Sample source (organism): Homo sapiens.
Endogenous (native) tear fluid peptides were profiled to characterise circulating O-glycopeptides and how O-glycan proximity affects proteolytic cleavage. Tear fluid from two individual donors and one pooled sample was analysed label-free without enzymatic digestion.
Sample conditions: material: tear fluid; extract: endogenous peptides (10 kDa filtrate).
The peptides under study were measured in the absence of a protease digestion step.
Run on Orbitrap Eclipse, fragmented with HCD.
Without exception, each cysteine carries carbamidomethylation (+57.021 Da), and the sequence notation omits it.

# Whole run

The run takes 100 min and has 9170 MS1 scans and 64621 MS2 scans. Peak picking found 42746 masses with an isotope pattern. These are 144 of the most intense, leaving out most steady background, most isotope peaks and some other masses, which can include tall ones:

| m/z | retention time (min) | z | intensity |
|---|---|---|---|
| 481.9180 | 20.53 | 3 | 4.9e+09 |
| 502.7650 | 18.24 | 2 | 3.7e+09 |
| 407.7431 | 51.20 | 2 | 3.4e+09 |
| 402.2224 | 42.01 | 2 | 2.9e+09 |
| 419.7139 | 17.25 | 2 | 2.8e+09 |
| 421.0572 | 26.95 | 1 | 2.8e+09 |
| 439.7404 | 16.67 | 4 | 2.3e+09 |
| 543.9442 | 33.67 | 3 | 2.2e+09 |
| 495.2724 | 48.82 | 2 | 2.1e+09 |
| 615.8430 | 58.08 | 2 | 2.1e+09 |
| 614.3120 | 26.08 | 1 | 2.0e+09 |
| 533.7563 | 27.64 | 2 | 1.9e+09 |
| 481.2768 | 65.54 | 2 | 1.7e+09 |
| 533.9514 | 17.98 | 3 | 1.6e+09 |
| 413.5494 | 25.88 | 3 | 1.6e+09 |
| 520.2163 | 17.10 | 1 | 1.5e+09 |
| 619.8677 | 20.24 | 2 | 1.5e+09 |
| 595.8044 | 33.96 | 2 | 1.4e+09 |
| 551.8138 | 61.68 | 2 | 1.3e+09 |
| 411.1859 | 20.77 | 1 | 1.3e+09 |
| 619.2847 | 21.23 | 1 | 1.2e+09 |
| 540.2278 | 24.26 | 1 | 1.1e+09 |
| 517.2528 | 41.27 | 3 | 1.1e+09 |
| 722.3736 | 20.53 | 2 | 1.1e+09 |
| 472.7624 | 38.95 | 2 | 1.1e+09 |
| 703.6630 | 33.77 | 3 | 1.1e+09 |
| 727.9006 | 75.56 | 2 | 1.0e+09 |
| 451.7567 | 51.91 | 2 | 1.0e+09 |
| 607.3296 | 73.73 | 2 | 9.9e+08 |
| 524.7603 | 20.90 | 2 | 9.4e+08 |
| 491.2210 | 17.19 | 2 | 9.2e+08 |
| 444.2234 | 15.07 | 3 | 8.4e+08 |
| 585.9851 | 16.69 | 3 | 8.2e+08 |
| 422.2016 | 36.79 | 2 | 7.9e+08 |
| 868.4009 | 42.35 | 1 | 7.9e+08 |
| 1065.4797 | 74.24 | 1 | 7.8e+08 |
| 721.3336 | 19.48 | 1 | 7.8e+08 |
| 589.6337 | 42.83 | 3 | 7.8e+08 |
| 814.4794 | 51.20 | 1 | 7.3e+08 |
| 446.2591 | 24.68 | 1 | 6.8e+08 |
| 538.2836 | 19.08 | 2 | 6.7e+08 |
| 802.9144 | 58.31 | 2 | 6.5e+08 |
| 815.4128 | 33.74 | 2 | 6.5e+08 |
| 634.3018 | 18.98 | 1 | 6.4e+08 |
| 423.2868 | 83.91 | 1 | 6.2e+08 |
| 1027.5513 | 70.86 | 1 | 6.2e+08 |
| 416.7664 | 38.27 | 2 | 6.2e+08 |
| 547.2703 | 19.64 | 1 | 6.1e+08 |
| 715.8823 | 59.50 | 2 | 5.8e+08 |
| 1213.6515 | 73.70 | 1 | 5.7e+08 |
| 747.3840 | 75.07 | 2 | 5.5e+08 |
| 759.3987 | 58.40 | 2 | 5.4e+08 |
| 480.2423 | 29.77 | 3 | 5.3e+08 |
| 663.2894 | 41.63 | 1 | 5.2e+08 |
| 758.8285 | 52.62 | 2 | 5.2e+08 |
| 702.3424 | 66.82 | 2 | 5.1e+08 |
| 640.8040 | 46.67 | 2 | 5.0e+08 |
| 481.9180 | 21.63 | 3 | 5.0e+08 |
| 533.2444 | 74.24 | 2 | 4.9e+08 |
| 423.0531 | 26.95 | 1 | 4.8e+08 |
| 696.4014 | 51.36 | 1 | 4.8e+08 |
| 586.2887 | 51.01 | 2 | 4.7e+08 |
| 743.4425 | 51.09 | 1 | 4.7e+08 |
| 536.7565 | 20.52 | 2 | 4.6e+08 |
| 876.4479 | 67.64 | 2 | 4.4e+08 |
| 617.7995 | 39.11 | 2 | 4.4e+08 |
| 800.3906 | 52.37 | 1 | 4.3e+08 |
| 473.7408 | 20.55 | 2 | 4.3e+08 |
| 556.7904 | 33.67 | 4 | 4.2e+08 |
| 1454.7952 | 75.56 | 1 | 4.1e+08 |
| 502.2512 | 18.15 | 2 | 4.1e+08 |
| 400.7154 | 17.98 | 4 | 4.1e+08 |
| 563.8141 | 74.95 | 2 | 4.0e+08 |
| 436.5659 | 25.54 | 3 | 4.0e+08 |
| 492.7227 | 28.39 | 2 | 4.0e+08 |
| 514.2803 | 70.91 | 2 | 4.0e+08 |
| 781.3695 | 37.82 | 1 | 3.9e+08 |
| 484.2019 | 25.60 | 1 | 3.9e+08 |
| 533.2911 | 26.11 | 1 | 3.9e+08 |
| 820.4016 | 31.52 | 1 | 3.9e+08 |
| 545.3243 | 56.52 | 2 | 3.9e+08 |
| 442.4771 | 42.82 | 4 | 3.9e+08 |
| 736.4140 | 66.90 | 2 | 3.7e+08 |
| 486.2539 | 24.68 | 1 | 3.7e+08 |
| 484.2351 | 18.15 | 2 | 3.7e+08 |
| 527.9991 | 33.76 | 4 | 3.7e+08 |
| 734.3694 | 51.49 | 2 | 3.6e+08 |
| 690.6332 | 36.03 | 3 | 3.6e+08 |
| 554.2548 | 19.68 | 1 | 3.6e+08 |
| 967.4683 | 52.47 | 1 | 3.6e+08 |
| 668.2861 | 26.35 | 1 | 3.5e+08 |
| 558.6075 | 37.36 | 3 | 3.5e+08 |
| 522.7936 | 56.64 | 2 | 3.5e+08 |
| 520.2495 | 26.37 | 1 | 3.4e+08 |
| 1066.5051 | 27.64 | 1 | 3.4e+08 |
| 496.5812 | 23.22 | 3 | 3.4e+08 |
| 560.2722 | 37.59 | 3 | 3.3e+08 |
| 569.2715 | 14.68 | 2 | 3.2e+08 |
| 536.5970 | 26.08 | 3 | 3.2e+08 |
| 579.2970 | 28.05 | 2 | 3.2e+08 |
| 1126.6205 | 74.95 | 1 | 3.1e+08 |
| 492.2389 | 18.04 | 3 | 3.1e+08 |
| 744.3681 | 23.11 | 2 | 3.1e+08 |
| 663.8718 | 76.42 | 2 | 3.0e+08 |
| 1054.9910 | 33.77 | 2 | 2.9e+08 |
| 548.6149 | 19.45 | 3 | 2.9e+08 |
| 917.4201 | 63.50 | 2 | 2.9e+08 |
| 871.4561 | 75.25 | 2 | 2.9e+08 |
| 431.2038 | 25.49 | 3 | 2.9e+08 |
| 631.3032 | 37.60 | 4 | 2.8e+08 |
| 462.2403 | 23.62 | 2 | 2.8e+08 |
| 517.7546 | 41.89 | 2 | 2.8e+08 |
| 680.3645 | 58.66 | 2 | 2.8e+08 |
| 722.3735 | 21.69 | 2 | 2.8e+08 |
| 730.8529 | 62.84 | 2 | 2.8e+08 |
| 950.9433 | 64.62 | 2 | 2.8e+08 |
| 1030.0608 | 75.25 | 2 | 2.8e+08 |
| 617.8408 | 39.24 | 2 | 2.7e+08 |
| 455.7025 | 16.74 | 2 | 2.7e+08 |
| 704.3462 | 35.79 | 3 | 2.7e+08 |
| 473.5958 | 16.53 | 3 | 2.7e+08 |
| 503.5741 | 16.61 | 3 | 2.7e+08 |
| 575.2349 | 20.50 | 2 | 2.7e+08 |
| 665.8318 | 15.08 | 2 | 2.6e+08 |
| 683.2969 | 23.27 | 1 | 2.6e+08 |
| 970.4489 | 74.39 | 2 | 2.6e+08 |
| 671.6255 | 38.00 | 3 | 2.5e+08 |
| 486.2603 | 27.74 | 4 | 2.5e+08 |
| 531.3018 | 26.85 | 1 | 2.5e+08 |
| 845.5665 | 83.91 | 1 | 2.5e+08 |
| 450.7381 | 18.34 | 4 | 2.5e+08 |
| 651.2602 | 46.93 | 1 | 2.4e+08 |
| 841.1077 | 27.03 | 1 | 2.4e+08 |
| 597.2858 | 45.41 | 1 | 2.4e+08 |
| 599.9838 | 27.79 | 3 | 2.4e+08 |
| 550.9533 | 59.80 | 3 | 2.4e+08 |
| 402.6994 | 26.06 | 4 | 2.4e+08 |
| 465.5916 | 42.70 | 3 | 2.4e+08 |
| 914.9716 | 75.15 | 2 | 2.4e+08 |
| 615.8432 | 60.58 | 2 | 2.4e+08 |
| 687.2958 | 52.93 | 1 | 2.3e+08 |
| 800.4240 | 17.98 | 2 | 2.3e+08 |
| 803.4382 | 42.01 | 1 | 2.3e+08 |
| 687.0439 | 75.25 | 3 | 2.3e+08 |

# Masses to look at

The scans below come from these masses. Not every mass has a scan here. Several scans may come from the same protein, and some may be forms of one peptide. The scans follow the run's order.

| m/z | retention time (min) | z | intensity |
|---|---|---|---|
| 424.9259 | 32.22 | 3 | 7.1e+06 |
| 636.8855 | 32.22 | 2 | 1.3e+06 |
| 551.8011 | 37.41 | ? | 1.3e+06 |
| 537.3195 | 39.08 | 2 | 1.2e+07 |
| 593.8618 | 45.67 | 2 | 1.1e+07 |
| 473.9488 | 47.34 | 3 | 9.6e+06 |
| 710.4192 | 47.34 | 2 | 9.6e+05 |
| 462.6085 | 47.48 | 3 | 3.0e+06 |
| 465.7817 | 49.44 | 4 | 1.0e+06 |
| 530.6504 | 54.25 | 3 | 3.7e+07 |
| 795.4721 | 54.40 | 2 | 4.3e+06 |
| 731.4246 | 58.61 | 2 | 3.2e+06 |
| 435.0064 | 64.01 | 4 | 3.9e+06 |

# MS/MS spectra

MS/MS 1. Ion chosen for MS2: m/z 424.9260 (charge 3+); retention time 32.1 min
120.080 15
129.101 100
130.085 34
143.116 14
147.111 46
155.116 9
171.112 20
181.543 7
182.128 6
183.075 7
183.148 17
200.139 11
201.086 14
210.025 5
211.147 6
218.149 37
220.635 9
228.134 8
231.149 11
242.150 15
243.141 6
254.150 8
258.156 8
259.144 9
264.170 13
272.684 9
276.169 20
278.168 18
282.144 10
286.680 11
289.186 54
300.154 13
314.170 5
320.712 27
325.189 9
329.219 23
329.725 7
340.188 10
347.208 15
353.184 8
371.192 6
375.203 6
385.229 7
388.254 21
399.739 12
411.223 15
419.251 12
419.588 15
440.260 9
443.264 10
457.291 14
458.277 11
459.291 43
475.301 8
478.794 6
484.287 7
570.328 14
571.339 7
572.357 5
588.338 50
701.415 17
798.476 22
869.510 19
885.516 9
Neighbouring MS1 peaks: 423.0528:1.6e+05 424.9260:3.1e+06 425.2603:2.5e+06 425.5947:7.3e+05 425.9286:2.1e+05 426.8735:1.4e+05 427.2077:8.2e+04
Ranking:
1. KFKAPLEAVAAK (0.99)
Peak assignments: y1-H2O = 129.101 | y3 = 289.186 | y6 = 588.338 | y1 = 147.111 | y5 = 459.291 | y2 = 218.149 | y1-NH3 = 130.085 | y8 = 798.476 | y4 = 388.254 | b2 = 276.169 | internal AV = 171.112 | y9 = 869.510 | b5-NH3++ = 278.168 | y7 = 701.415 | immonium F = 120.080 | internal AVA = 242.150 | internal APLE = 411.223 | internal FKA = 347.208 | precursor-NH3+++ isotope = 419.588 | internal AV-CO = 143.116 | y6-H2O = 570.328 | internal EA = 201.086 | b4-H2O = 457.291 | internal EAV = 300.154 | precursor-NH3+++ = 419.251 | y8++ = 399.739 | y2-H2O = 200.139 | b4-NH3 = 458.277 | b5++ = 286.680 | b8++ = 443.264 | internal PLE = 340.188 | internal EAV-H2O = 282.144 | b8 = 885.516 | b2-NH3 = 259.144 | b2-H2O = 258.156 | b4 = 475.301 | b9-NH3++ = 484.287 | internal EA-H2O = 183.075 | internal EAVA = 371.192 | internal LEA = 314.170 | b5 = 572.357

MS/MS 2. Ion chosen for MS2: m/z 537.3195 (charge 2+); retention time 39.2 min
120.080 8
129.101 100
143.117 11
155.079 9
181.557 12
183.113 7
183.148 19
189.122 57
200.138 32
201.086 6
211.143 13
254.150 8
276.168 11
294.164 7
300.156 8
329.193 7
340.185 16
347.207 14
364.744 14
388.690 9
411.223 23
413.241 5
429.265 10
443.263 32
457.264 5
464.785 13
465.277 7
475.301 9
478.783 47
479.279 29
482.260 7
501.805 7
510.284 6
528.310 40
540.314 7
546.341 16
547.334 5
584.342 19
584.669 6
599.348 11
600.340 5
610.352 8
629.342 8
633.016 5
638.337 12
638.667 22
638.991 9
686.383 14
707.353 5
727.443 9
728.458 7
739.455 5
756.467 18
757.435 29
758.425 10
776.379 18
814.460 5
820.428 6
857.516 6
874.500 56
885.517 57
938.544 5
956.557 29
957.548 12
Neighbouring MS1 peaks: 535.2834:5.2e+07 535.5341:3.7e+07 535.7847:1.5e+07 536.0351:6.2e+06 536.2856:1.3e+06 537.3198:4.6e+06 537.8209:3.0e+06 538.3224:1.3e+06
Ranking:
1. AKFKAPLEAV (0.99)
Peak assignments: b8 = 885.517 | y2 = 189.122 | y8 = 874.500 | b9++ = 478.783 | y5 = 528.310 | b8++ = 443.263 | b2 = 200.138 | b9 = 956.557 | internal APLE = 411.223 | internal PL-CO = 183.148 | b7 = 756.467 | b5 = 546.341 | internal PLE = 340.185 | b3 = 347.207 | internal PL = 211.143 | y6 = 599.348 | internal KF = 276.168 | y7 = 727.443 | b4 = 475.301 | y3-H2O = 300.156 | immonium F = 120.080 | b3-H2O = 329.193 | b2-NH3 = 183.113 | y9++ = 501.805 | y5-H2O = 510.284 | internal EA = 201.086 | b9-H2O = 938.544 | b7-NH3 = 739.455 | y4-H2O = 413.241

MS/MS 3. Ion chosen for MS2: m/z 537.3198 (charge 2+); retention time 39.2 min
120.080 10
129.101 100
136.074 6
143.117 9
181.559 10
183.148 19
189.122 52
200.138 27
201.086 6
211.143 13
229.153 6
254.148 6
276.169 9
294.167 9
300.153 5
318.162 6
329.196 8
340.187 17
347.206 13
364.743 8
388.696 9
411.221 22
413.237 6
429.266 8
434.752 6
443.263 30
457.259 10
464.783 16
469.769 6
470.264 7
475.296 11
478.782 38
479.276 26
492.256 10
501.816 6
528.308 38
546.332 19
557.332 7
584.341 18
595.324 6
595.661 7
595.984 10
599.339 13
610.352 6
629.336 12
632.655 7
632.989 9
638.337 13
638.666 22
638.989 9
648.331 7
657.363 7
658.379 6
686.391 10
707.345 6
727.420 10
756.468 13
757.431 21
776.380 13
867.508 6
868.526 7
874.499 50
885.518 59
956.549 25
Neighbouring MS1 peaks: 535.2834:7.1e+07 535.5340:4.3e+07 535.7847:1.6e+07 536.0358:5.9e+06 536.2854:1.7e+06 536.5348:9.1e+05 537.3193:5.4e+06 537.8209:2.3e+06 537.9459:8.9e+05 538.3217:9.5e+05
The same precursor as scan 2 and at about the same time. Recurring here: scan 2's b8, b8++, b9, b9++, y2, y5, y6 and y8.
Ranking:
1. AKFKAPLEAV (0.99)
Peak assignments: b8 = 885.518 | y2 = 189.122 | y8 = 874.499 | b9++ = 478.782 | y5 = 528.308 | b8++ = 443.263 | b2 = 200.138 | b9 = 956.549 | internal APLE = 411.221 | internal PL-CO = 183.148 | b5 = 546.332 | internal PLE = 340.187 | b7 = 756.468 | internal PL = 211.143 | y6 = 599.339 | b3 = 347.206 | b4 = 475.296 | immonium F = 120.080 | y7 = 727.420 | internal KF = 276.169 | b3-H2O = 329.196 | b9-NH3++ = 470.264 | y4-H2O = 413.237 | internal EA = 201.086 | b8-NH3++ = 434.752 | y3 = 318.162 | b8-H2O = 867.508 | b9-H2O++ = 469.769 | y3-H2O = 300.153

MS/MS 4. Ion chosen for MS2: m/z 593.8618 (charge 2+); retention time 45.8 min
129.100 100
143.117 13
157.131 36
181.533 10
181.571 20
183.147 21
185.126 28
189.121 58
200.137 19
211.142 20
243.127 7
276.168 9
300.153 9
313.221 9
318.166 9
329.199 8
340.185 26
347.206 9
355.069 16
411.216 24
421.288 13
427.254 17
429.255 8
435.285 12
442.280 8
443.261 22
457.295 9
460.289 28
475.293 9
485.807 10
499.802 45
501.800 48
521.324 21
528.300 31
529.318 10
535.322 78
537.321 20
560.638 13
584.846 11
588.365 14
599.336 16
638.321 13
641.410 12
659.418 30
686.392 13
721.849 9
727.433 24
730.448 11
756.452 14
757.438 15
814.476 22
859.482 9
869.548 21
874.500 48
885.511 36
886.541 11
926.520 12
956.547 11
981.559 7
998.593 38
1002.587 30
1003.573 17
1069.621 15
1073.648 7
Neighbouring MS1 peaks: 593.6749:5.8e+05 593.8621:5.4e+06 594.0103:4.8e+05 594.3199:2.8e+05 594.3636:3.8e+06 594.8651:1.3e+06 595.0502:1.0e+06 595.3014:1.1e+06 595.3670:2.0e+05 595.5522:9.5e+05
Compared with scan 3, this peptide measures about 113.08 Da heavier. Recurring here: scan 3's y2, y3, y5, y6, y7 and y8. Shifted by that mass: scan 3's b2 to 313.221 (b3 here), b3 to 460.289 (b4 here), b5 to 659.418 (b6 here), b7 to 869.548 (b8 here), b8 to 998.593 (b9 here).
Ranking:
1. LAKFKAPLEAV (0.99)
Peak assignments: b10++ = 535.322 | y2 = 189.121 | y9++ = 501.800 | y8 = 874.500 | b9++ = 499.802 | b9 = 998.593 | a2 = 157.131 | y5 = 528.300 | b6 = 659.418 | y9 = 1002.587 | b4 = 460.289 | b2 = 185.126 | internal PLE = 340.185 | y7 = 727.433 | b4-NH3 = 443.261 | b8 = 869.548 | internal PL-CO = 183.147 | internal PL = 211.142 | y10++ = 537.321 | internal AK = 200.137 | y6 = 599.336 | b10 = 1069.621 | b8++ = 435.285 | b6-H2O = 641.410 | precursor-H2O++ = 584.846 | y3-H2O = 300.153 | internal KF = 276.168 | y3 = 318.166 | internal AKF = 347.206 | b3 = 313.221 | b4-H2O = 442.280 | b9-NH3 = 981.559 | y10 = 1073.648

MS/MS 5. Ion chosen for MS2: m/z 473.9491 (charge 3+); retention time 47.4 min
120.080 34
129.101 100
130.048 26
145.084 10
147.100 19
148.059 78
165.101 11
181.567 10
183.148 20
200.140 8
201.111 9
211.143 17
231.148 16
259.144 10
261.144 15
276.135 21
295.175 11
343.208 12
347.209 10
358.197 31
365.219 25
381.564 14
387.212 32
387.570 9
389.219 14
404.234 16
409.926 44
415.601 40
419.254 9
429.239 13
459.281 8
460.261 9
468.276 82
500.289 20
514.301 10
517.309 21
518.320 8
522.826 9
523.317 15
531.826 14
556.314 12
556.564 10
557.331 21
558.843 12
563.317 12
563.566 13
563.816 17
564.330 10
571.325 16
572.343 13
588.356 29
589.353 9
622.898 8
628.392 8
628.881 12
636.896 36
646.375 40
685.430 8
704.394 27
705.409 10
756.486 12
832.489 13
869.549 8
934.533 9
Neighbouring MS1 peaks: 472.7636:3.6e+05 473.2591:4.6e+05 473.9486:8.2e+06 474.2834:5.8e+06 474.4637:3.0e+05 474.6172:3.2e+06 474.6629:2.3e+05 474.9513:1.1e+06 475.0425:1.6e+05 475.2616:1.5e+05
Ranking:
1. KFQLAKFKAPLE (0.99)
Peak assignments: precursor-NH3+++ = 468.276 | y1 = 148.059 | y11++ = 646.375 | b11++ = 636.896 | immonium F = 120.080 | y3 = 358.197 | b5 = 588.356 | y6 = 704.394 | y1-H2O = 130.048 | y5 = 557.331 | internal FQ = 276.135 | b4 = 517.309 | internal PL-CO = 183.148 | b4-NH3 = 500.289 | internal PL = 211.143 | b5-NH3 = 571.325 | b3 = 404.234 | y2 = 261.144 | b9-NH3++ = 523.317 | b9++ = 531.826 | internal FQL = 389.219 | y4 = 429.239 | y7 = 832.489 | y10-NH3++ = 564.330 | internal AKF = 347.209 | b2-NH3 = 259.144 | b9-H2O++ = 522.826 | b11-NH3++ = 628.392 | internal AK = 200.140

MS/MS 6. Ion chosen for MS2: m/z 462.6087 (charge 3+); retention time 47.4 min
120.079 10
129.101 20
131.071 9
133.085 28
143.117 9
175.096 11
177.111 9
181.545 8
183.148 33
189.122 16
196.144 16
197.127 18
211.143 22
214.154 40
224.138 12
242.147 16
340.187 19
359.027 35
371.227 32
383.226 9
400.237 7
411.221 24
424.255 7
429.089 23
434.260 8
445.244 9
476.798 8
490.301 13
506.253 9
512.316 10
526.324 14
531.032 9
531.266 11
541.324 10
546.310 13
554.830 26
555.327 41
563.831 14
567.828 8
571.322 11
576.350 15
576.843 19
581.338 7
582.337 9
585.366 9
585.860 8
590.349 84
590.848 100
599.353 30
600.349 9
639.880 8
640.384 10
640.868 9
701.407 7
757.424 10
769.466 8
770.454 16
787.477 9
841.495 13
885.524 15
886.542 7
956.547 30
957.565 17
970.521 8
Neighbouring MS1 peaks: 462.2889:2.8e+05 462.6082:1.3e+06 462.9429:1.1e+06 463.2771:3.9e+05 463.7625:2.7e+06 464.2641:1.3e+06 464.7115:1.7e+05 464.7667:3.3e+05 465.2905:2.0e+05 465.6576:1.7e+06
Ranking:
1. QLAKFKAPLEAVA (0.90)
Peak assignments: b11-H2O++ isotope = 590.848 | b11-H2O++ = 590.349 | a2 = 214.154 | internal PL-CO = 183.148 | b11++ = 599.353 | b10-H2O++ = 554.830 | internal APLE = 411.221 | internal PL = 211.143 | internal PLE = 340.187 | b7-NH3 = 770.454 | y2 = 189.122 | b2 = 242.147 | b10++ = 563.831 | b9-H2O++ = 490.301 | b2-H2O = 224.138 | b5-NH3 = 571.322 | b12-H2O++ isotope = 640.384 | immonium F = 120.079 | b7 = 787.477 | b12-H2O++ = 639.880 | b7-H2O = 769.466 | b8-NH3++ = 434.260 | b4-NH3 = 424.255

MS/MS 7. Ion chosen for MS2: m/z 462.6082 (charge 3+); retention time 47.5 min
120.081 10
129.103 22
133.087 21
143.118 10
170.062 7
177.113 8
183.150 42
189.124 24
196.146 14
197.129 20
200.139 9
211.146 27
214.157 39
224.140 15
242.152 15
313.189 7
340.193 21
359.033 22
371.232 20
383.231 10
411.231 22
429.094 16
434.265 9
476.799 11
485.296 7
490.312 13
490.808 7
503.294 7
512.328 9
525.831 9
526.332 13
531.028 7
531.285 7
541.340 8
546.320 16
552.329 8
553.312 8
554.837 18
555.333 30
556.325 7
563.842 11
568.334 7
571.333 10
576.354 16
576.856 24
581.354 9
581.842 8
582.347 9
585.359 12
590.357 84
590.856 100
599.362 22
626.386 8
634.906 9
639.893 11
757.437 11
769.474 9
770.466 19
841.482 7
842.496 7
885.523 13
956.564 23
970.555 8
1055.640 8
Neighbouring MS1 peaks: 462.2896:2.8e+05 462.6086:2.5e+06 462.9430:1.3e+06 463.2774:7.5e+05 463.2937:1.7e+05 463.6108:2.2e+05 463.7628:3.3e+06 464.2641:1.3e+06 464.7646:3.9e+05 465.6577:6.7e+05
The same precursor as scan 6 and at about the same time. The peaks in common include that scan's b2, b10++, b11++ and y2.
Ranking:
1. QLAKFKAPLEAVA (0.90)
Peak assignments: b11-H2O++ isotope = 590.856 | b11-H2O++ = 590.357 | a2 = 214.157 | b10-NH3++ = 555.333 | y2 = 189.124 | b11++ = 599.362 | b7-NH3 = 770.466 | b10-H2O++ = 554.837 | b2 = 242.152 | b2-H2O = 224.140 | b9-H2O++ = 490.312 | b10++ = 563.842 | b12-H2O++ = 639.893 | b5-NH3 = 571.333 | immonium F = 120.081 | b7-H2O = 769.474 | b8-NH3++ = 434.265 | y10-H2O = 1055.640 | b9-NH3++ = 490.808 | b3 = 313.189

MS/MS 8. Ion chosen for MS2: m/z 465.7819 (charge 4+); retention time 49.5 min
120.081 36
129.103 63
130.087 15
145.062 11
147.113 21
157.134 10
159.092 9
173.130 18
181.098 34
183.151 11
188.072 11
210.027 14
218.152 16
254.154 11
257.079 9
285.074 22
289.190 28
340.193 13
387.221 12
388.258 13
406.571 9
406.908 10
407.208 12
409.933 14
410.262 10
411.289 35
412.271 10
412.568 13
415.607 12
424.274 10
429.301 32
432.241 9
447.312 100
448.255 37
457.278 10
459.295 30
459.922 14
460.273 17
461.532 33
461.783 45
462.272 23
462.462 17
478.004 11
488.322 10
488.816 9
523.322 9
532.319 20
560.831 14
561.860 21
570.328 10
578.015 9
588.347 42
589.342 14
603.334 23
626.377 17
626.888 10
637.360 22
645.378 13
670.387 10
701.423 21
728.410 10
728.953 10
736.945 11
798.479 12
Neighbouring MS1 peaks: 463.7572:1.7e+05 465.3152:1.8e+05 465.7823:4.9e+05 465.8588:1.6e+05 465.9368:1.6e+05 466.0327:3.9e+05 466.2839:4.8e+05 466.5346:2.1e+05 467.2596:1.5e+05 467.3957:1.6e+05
Against scan 5, this peptide measures about 440.27 Da heavier. The peaks in common include that scan's b5. Shifted by that mass: that scan's y2 to 701.423 (y7 here), y3 to 798.479 (y8 here).
Ranking:
1. KFQLAKFKAPLEAVAAK (0.99)
Peak assignments: y1-H2O = 129.103 | precursor-NH3++++ isotope = 461.783 | b5 = 588.347 | immonium F = 120.081 | precursor-NH3++++ = 461.532 | y5 = 459.295 | y3 = 289.190 | y7 = 701.423 | y1 = 147.113 | y2 = 218.152 | y1-NH3 = 130.087 | y4 = 388.258 | y8 = 798.479 | b13++ = 736.945 | y14++ = 728.953 | y6-H2O = 570.328 | b9-NH3++ = 523.322 | y16+++ = 578.015

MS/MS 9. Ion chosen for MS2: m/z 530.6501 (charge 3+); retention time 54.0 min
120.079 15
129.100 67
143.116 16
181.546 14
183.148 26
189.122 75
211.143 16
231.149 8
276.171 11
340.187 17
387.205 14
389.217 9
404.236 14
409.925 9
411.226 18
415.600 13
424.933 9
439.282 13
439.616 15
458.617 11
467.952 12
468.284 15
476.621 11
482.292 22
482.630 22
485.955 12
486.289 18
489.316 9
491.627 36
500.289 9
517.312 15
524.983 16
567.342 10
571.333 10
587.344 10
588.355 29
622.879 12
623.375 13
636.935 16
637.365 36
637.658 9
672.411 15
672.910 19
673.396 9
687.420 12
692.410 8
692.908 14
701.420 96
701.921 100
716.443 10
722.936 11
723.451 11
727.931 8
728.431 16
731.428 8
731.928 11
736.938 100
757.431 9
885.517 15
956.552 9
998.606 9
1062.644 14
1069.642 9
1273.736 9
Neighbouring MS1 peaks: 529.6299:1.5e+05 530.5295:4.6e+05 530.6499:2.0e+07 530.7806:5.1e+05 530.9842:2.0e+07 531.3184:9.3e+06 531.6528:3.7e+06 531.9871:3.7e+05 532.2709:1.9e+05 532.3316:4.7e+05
Compared with scan 5, this peptide measures about 170.10 Da heavier. Shared peaks include scan 5's b3, b4 and b5. Moved by the same mass, divided by the ion's charge: that scan's y11++ to 731.428 (y13++ here).
Ranking:
1. KFQLAKFKAPLEAV (0.99)
Peak assignments: b12++ isotope = 701.921 | b13++ = 736.938 | b12++ = 701.420 | y2 = 189.122 | b5 = 588.355 | internal APLE = 411.226 | internal PLE = 340.187 | precursor-NH3+++ = 524.983 | b13-NH3++ = 728.431 | b4 = 517.312 | immonium F = 120.079 | b9 = 1062.644 | b3-NH3 = 387.205 | b12-NH3++ = 692.908 | b3 = 404.236 | b2 = 276.171 | y13++ isotope = 731.928 | b6 = 716.443 | b5-NH3 = 571.333 | internal FQL = 389.217 | a4 = 489.316 | b4-NH3 = 500.289 | b13-H2O++ = 727.931 | b12-H2O++ = 692.410 | y13++ = 731.428

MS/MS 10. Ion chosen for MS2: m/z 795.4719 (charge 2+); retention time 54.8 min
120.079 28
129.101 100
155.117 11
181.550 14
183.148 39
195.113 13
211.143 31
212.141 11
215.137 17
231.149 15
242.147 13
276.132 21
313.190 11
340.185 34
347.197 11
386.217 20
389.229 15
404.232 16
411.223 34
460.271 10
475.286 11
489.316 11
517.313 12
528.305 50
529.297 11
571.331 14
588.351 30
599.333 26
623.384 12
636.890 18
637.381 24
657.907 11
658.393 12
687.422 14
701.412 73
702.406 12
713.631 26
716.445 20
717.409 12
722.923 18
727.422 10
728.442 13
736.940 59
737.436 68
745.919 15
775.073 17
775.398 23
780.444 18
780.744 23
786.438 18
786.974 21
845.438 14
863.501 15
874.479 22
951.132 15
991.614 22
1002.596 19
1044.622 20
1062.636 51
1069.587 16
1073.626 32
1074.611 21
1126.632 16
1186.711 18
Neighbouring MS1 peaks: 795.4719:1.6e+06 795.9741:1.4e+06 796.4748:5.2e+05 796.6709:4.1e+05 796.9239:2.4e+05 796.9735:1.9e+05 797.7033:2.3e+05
Same neutral mass as scan 9, in a different charge state. The peaks in common include scan 9's b3, b4, b5, b6, b9, b12++ and b13++.
Ranking:
1. KFQLAKFKAPLEAV (0.99)
Peak assignments: b12++ = 701.412 | b13++ isotope = 737.436 | b13++ = 736.940 | b9 = 1062.636 | y5 = 528.305 | internal PL-CO = 183.148 | internal PLE = 340.185 | internal APLE = 411.223 | y10 = 1073.626 | internal PL = 211.143 | b5 = 588.351 | immonium F = 120.079 | y6 = 599.333 | b8 = 991.614 | precursor-NH3++ = 786.974 | internal FQ = 276.132 | b6 = 716.445 | b3-H2O = 386.217 | b9-H2O = 1044.622 | y9 = 1002.596 | y13-NH3++ = 722.923 | y11 = 1186.711 | b11++ = 636.890 | b3 = 404.232 | b7 = 863.501 | b5-NH3 = 571.331 | internal QL = 242.147 | b4 = 517.313 | a4 = 489.316 | y7 = 727.422

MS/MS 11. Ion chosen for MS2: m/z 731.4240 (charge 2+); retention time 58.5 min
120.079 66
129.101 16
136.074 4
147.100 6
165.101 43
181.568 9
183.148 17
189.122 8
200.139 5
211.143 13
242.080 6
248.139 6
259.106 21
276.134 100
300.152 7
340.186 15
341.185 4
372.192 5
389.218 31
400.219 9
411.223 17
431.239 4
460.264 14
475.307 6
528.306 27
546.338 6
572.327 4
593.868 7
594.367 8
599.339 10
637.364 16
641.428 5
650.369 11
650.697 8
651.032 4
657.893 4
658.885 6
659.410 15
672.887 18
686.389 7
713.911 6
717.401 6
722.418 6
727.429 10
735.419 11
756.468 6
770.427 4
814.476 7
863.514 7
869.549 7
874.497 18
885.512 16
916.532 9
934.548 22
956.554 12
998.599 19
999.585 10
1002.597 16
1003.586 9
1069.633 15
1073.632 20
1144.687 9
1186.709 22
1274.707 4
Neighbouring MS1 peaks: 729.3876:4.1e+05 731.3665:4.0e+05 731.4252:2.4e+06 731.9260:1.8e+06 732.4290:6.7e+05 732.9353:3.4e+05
Relative to scan 9, the neutral mass is about 128.10 Da lighter. Shared peaks include scan 9's y2. Moved by the same mass, divided by the ion's charge: that scan's b3 to 276.134 (b2 here), b4 to 389.218 (b3 here), b9 to 934.548 (b8 here), b12++ to 637.364 (b11++ here), b13++ to 672.887 (b12++ here).
Ranking:
1. FQLAKFKAPLEAV (0.99)
Peak assignments: b2 = 276.134 | immonium F = 120.079 | b3 = 389.218 | y5 = 528.306 | y11 = 1186.709 | b8 = 934.548 | b2-NH3 = 259.106 | y10 = 1073.632 | y8 = 874.497 | b12++ = 672.887 | internal APLE = 411.223 | internal PL-CO = 183.148 | b11++ = 637.364 | y9 = 1002.597 | internal PLE = 340.186 | internal PL = 211.143 | b6 = 735.419 | y6 = 599.339 | y7 = 727.429 | b10 = 1144.687 | b8-H2O = 916.532 | y2 = 189.122 | y11++ isotope = 594.367 | b7 = 863.514 | y11++ = 593.868 | y3-H2O = 300.152 | b6-H2O = 717.401 | precursor-H2O++ = 722.418 | a2 = 248.139 | internal AK = 200.139 | b3-NH3 = 372.192 | y12++ = 657.893

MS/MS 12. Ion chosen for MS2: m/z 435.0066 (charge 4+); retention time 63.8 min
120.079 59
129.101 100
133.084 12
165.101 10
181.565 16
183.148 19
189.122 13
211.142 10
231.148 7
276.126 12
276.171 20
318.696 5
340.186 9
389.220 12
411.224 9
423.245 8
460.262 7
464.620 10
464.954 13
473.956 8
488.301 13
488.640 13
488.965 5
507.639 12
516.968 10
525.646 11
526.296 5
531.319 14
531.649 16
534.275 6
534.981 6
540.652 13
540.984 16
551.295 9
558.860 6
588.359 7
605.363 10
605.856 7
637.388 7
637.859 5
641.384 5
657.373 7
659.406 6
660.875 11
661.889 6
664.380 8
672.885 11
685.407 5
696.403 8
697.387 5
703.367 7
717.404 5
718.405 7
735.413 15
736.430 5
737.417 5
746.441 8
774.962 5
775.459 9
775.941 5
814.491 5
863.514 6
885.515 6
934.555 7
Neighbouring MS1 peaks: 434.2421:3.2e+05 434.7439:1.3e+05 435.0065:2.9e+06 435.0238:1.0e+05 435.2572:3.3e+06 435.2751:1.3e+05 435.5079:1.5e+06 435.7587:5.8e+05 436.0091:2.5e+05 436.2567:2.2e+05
Relative to scan 10, the neutral mass is about 147.07 Da heavier. Shifted by that mass, divided by the ion's charge: that scan's b3 to 551.295 (b4 here), b4 to 664.380 (b5 here), b5 to 735.413 (b6 here), b6 to 863.514 (b7 here), b12++ to 774.962 (b13++ here).
Ranking:
1. FKFQLAKFKAPLEAV (0.99)
Peak assignments: immonium F = 120.079 | b2 = 276.171 | b14+++ isotope = 540.984 | b6 = 735.413 | y2 = 189.122 | b14+++ = 540.652 | internal FQL = 389.220 | b10++ = 605.363 | b13+++ = 516.968 | internal APLE = 411.224 | internal PLE = 340.186 | b4 = 551.295 | b13++ isotope = 775.459 | b3 = 423.245 | b5 = 664.380 | b12+++ = 473.956 | b6-NH3 = 718.405 | b7 = 863.514 | b4-NH3 = 534.275 | b13++ = 774.962 | b6-H2O = 717.404

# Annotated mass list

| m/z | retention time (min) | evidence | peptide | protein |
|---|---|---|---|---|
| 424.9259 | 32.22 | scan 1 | KFKAPLEAVAAK | SCGB1D1 |
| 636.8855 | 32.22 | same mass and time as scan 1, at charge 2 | KFKAPLEAVAAK | SCGB1D1 |
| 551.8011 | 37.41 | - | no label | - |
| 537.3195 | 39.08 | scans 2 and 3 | AKFKAPLEAV | SCGB1D1 |
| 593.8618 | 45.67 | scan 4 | LAKFKAPLEAV | SCGB1D1 |
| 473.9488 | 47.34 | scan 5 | KFQLAKFKAPLE | SCGB1D1 |
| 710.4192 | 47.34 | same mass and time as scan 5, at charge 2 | KFQLAKFKAPLE | SCGB1D1 |
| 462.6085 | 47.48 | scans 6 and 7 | QLAKFKAPLEAVA | SCGB1D1 |
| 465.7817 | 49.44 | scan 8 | KFQLAKFKAPLEAVAAK | SCGB1D1 |
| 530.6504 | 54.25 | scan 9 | KFQLAKFKAPLEAV | SCGB1D1 |
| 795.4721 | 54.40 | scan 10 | KFQLAKFKAPLEAV | SCGB1D1 |
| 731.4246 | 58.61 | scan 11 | FQLAKFKAPLEAV | SCGB1D1 |
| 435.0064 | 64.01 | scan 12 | FKFQLAKFKAPLEAV | SCGB1D1 |

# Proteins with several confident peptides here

- Scans 1, 2, 3, 4, 5, 6, 7, 8, 9, 10, 11 and 12: 9 peptides of Secretoglobin family 1D member 1 (SCGB1D1, O95968). These scans cover residues 42-59 of its 90 residues.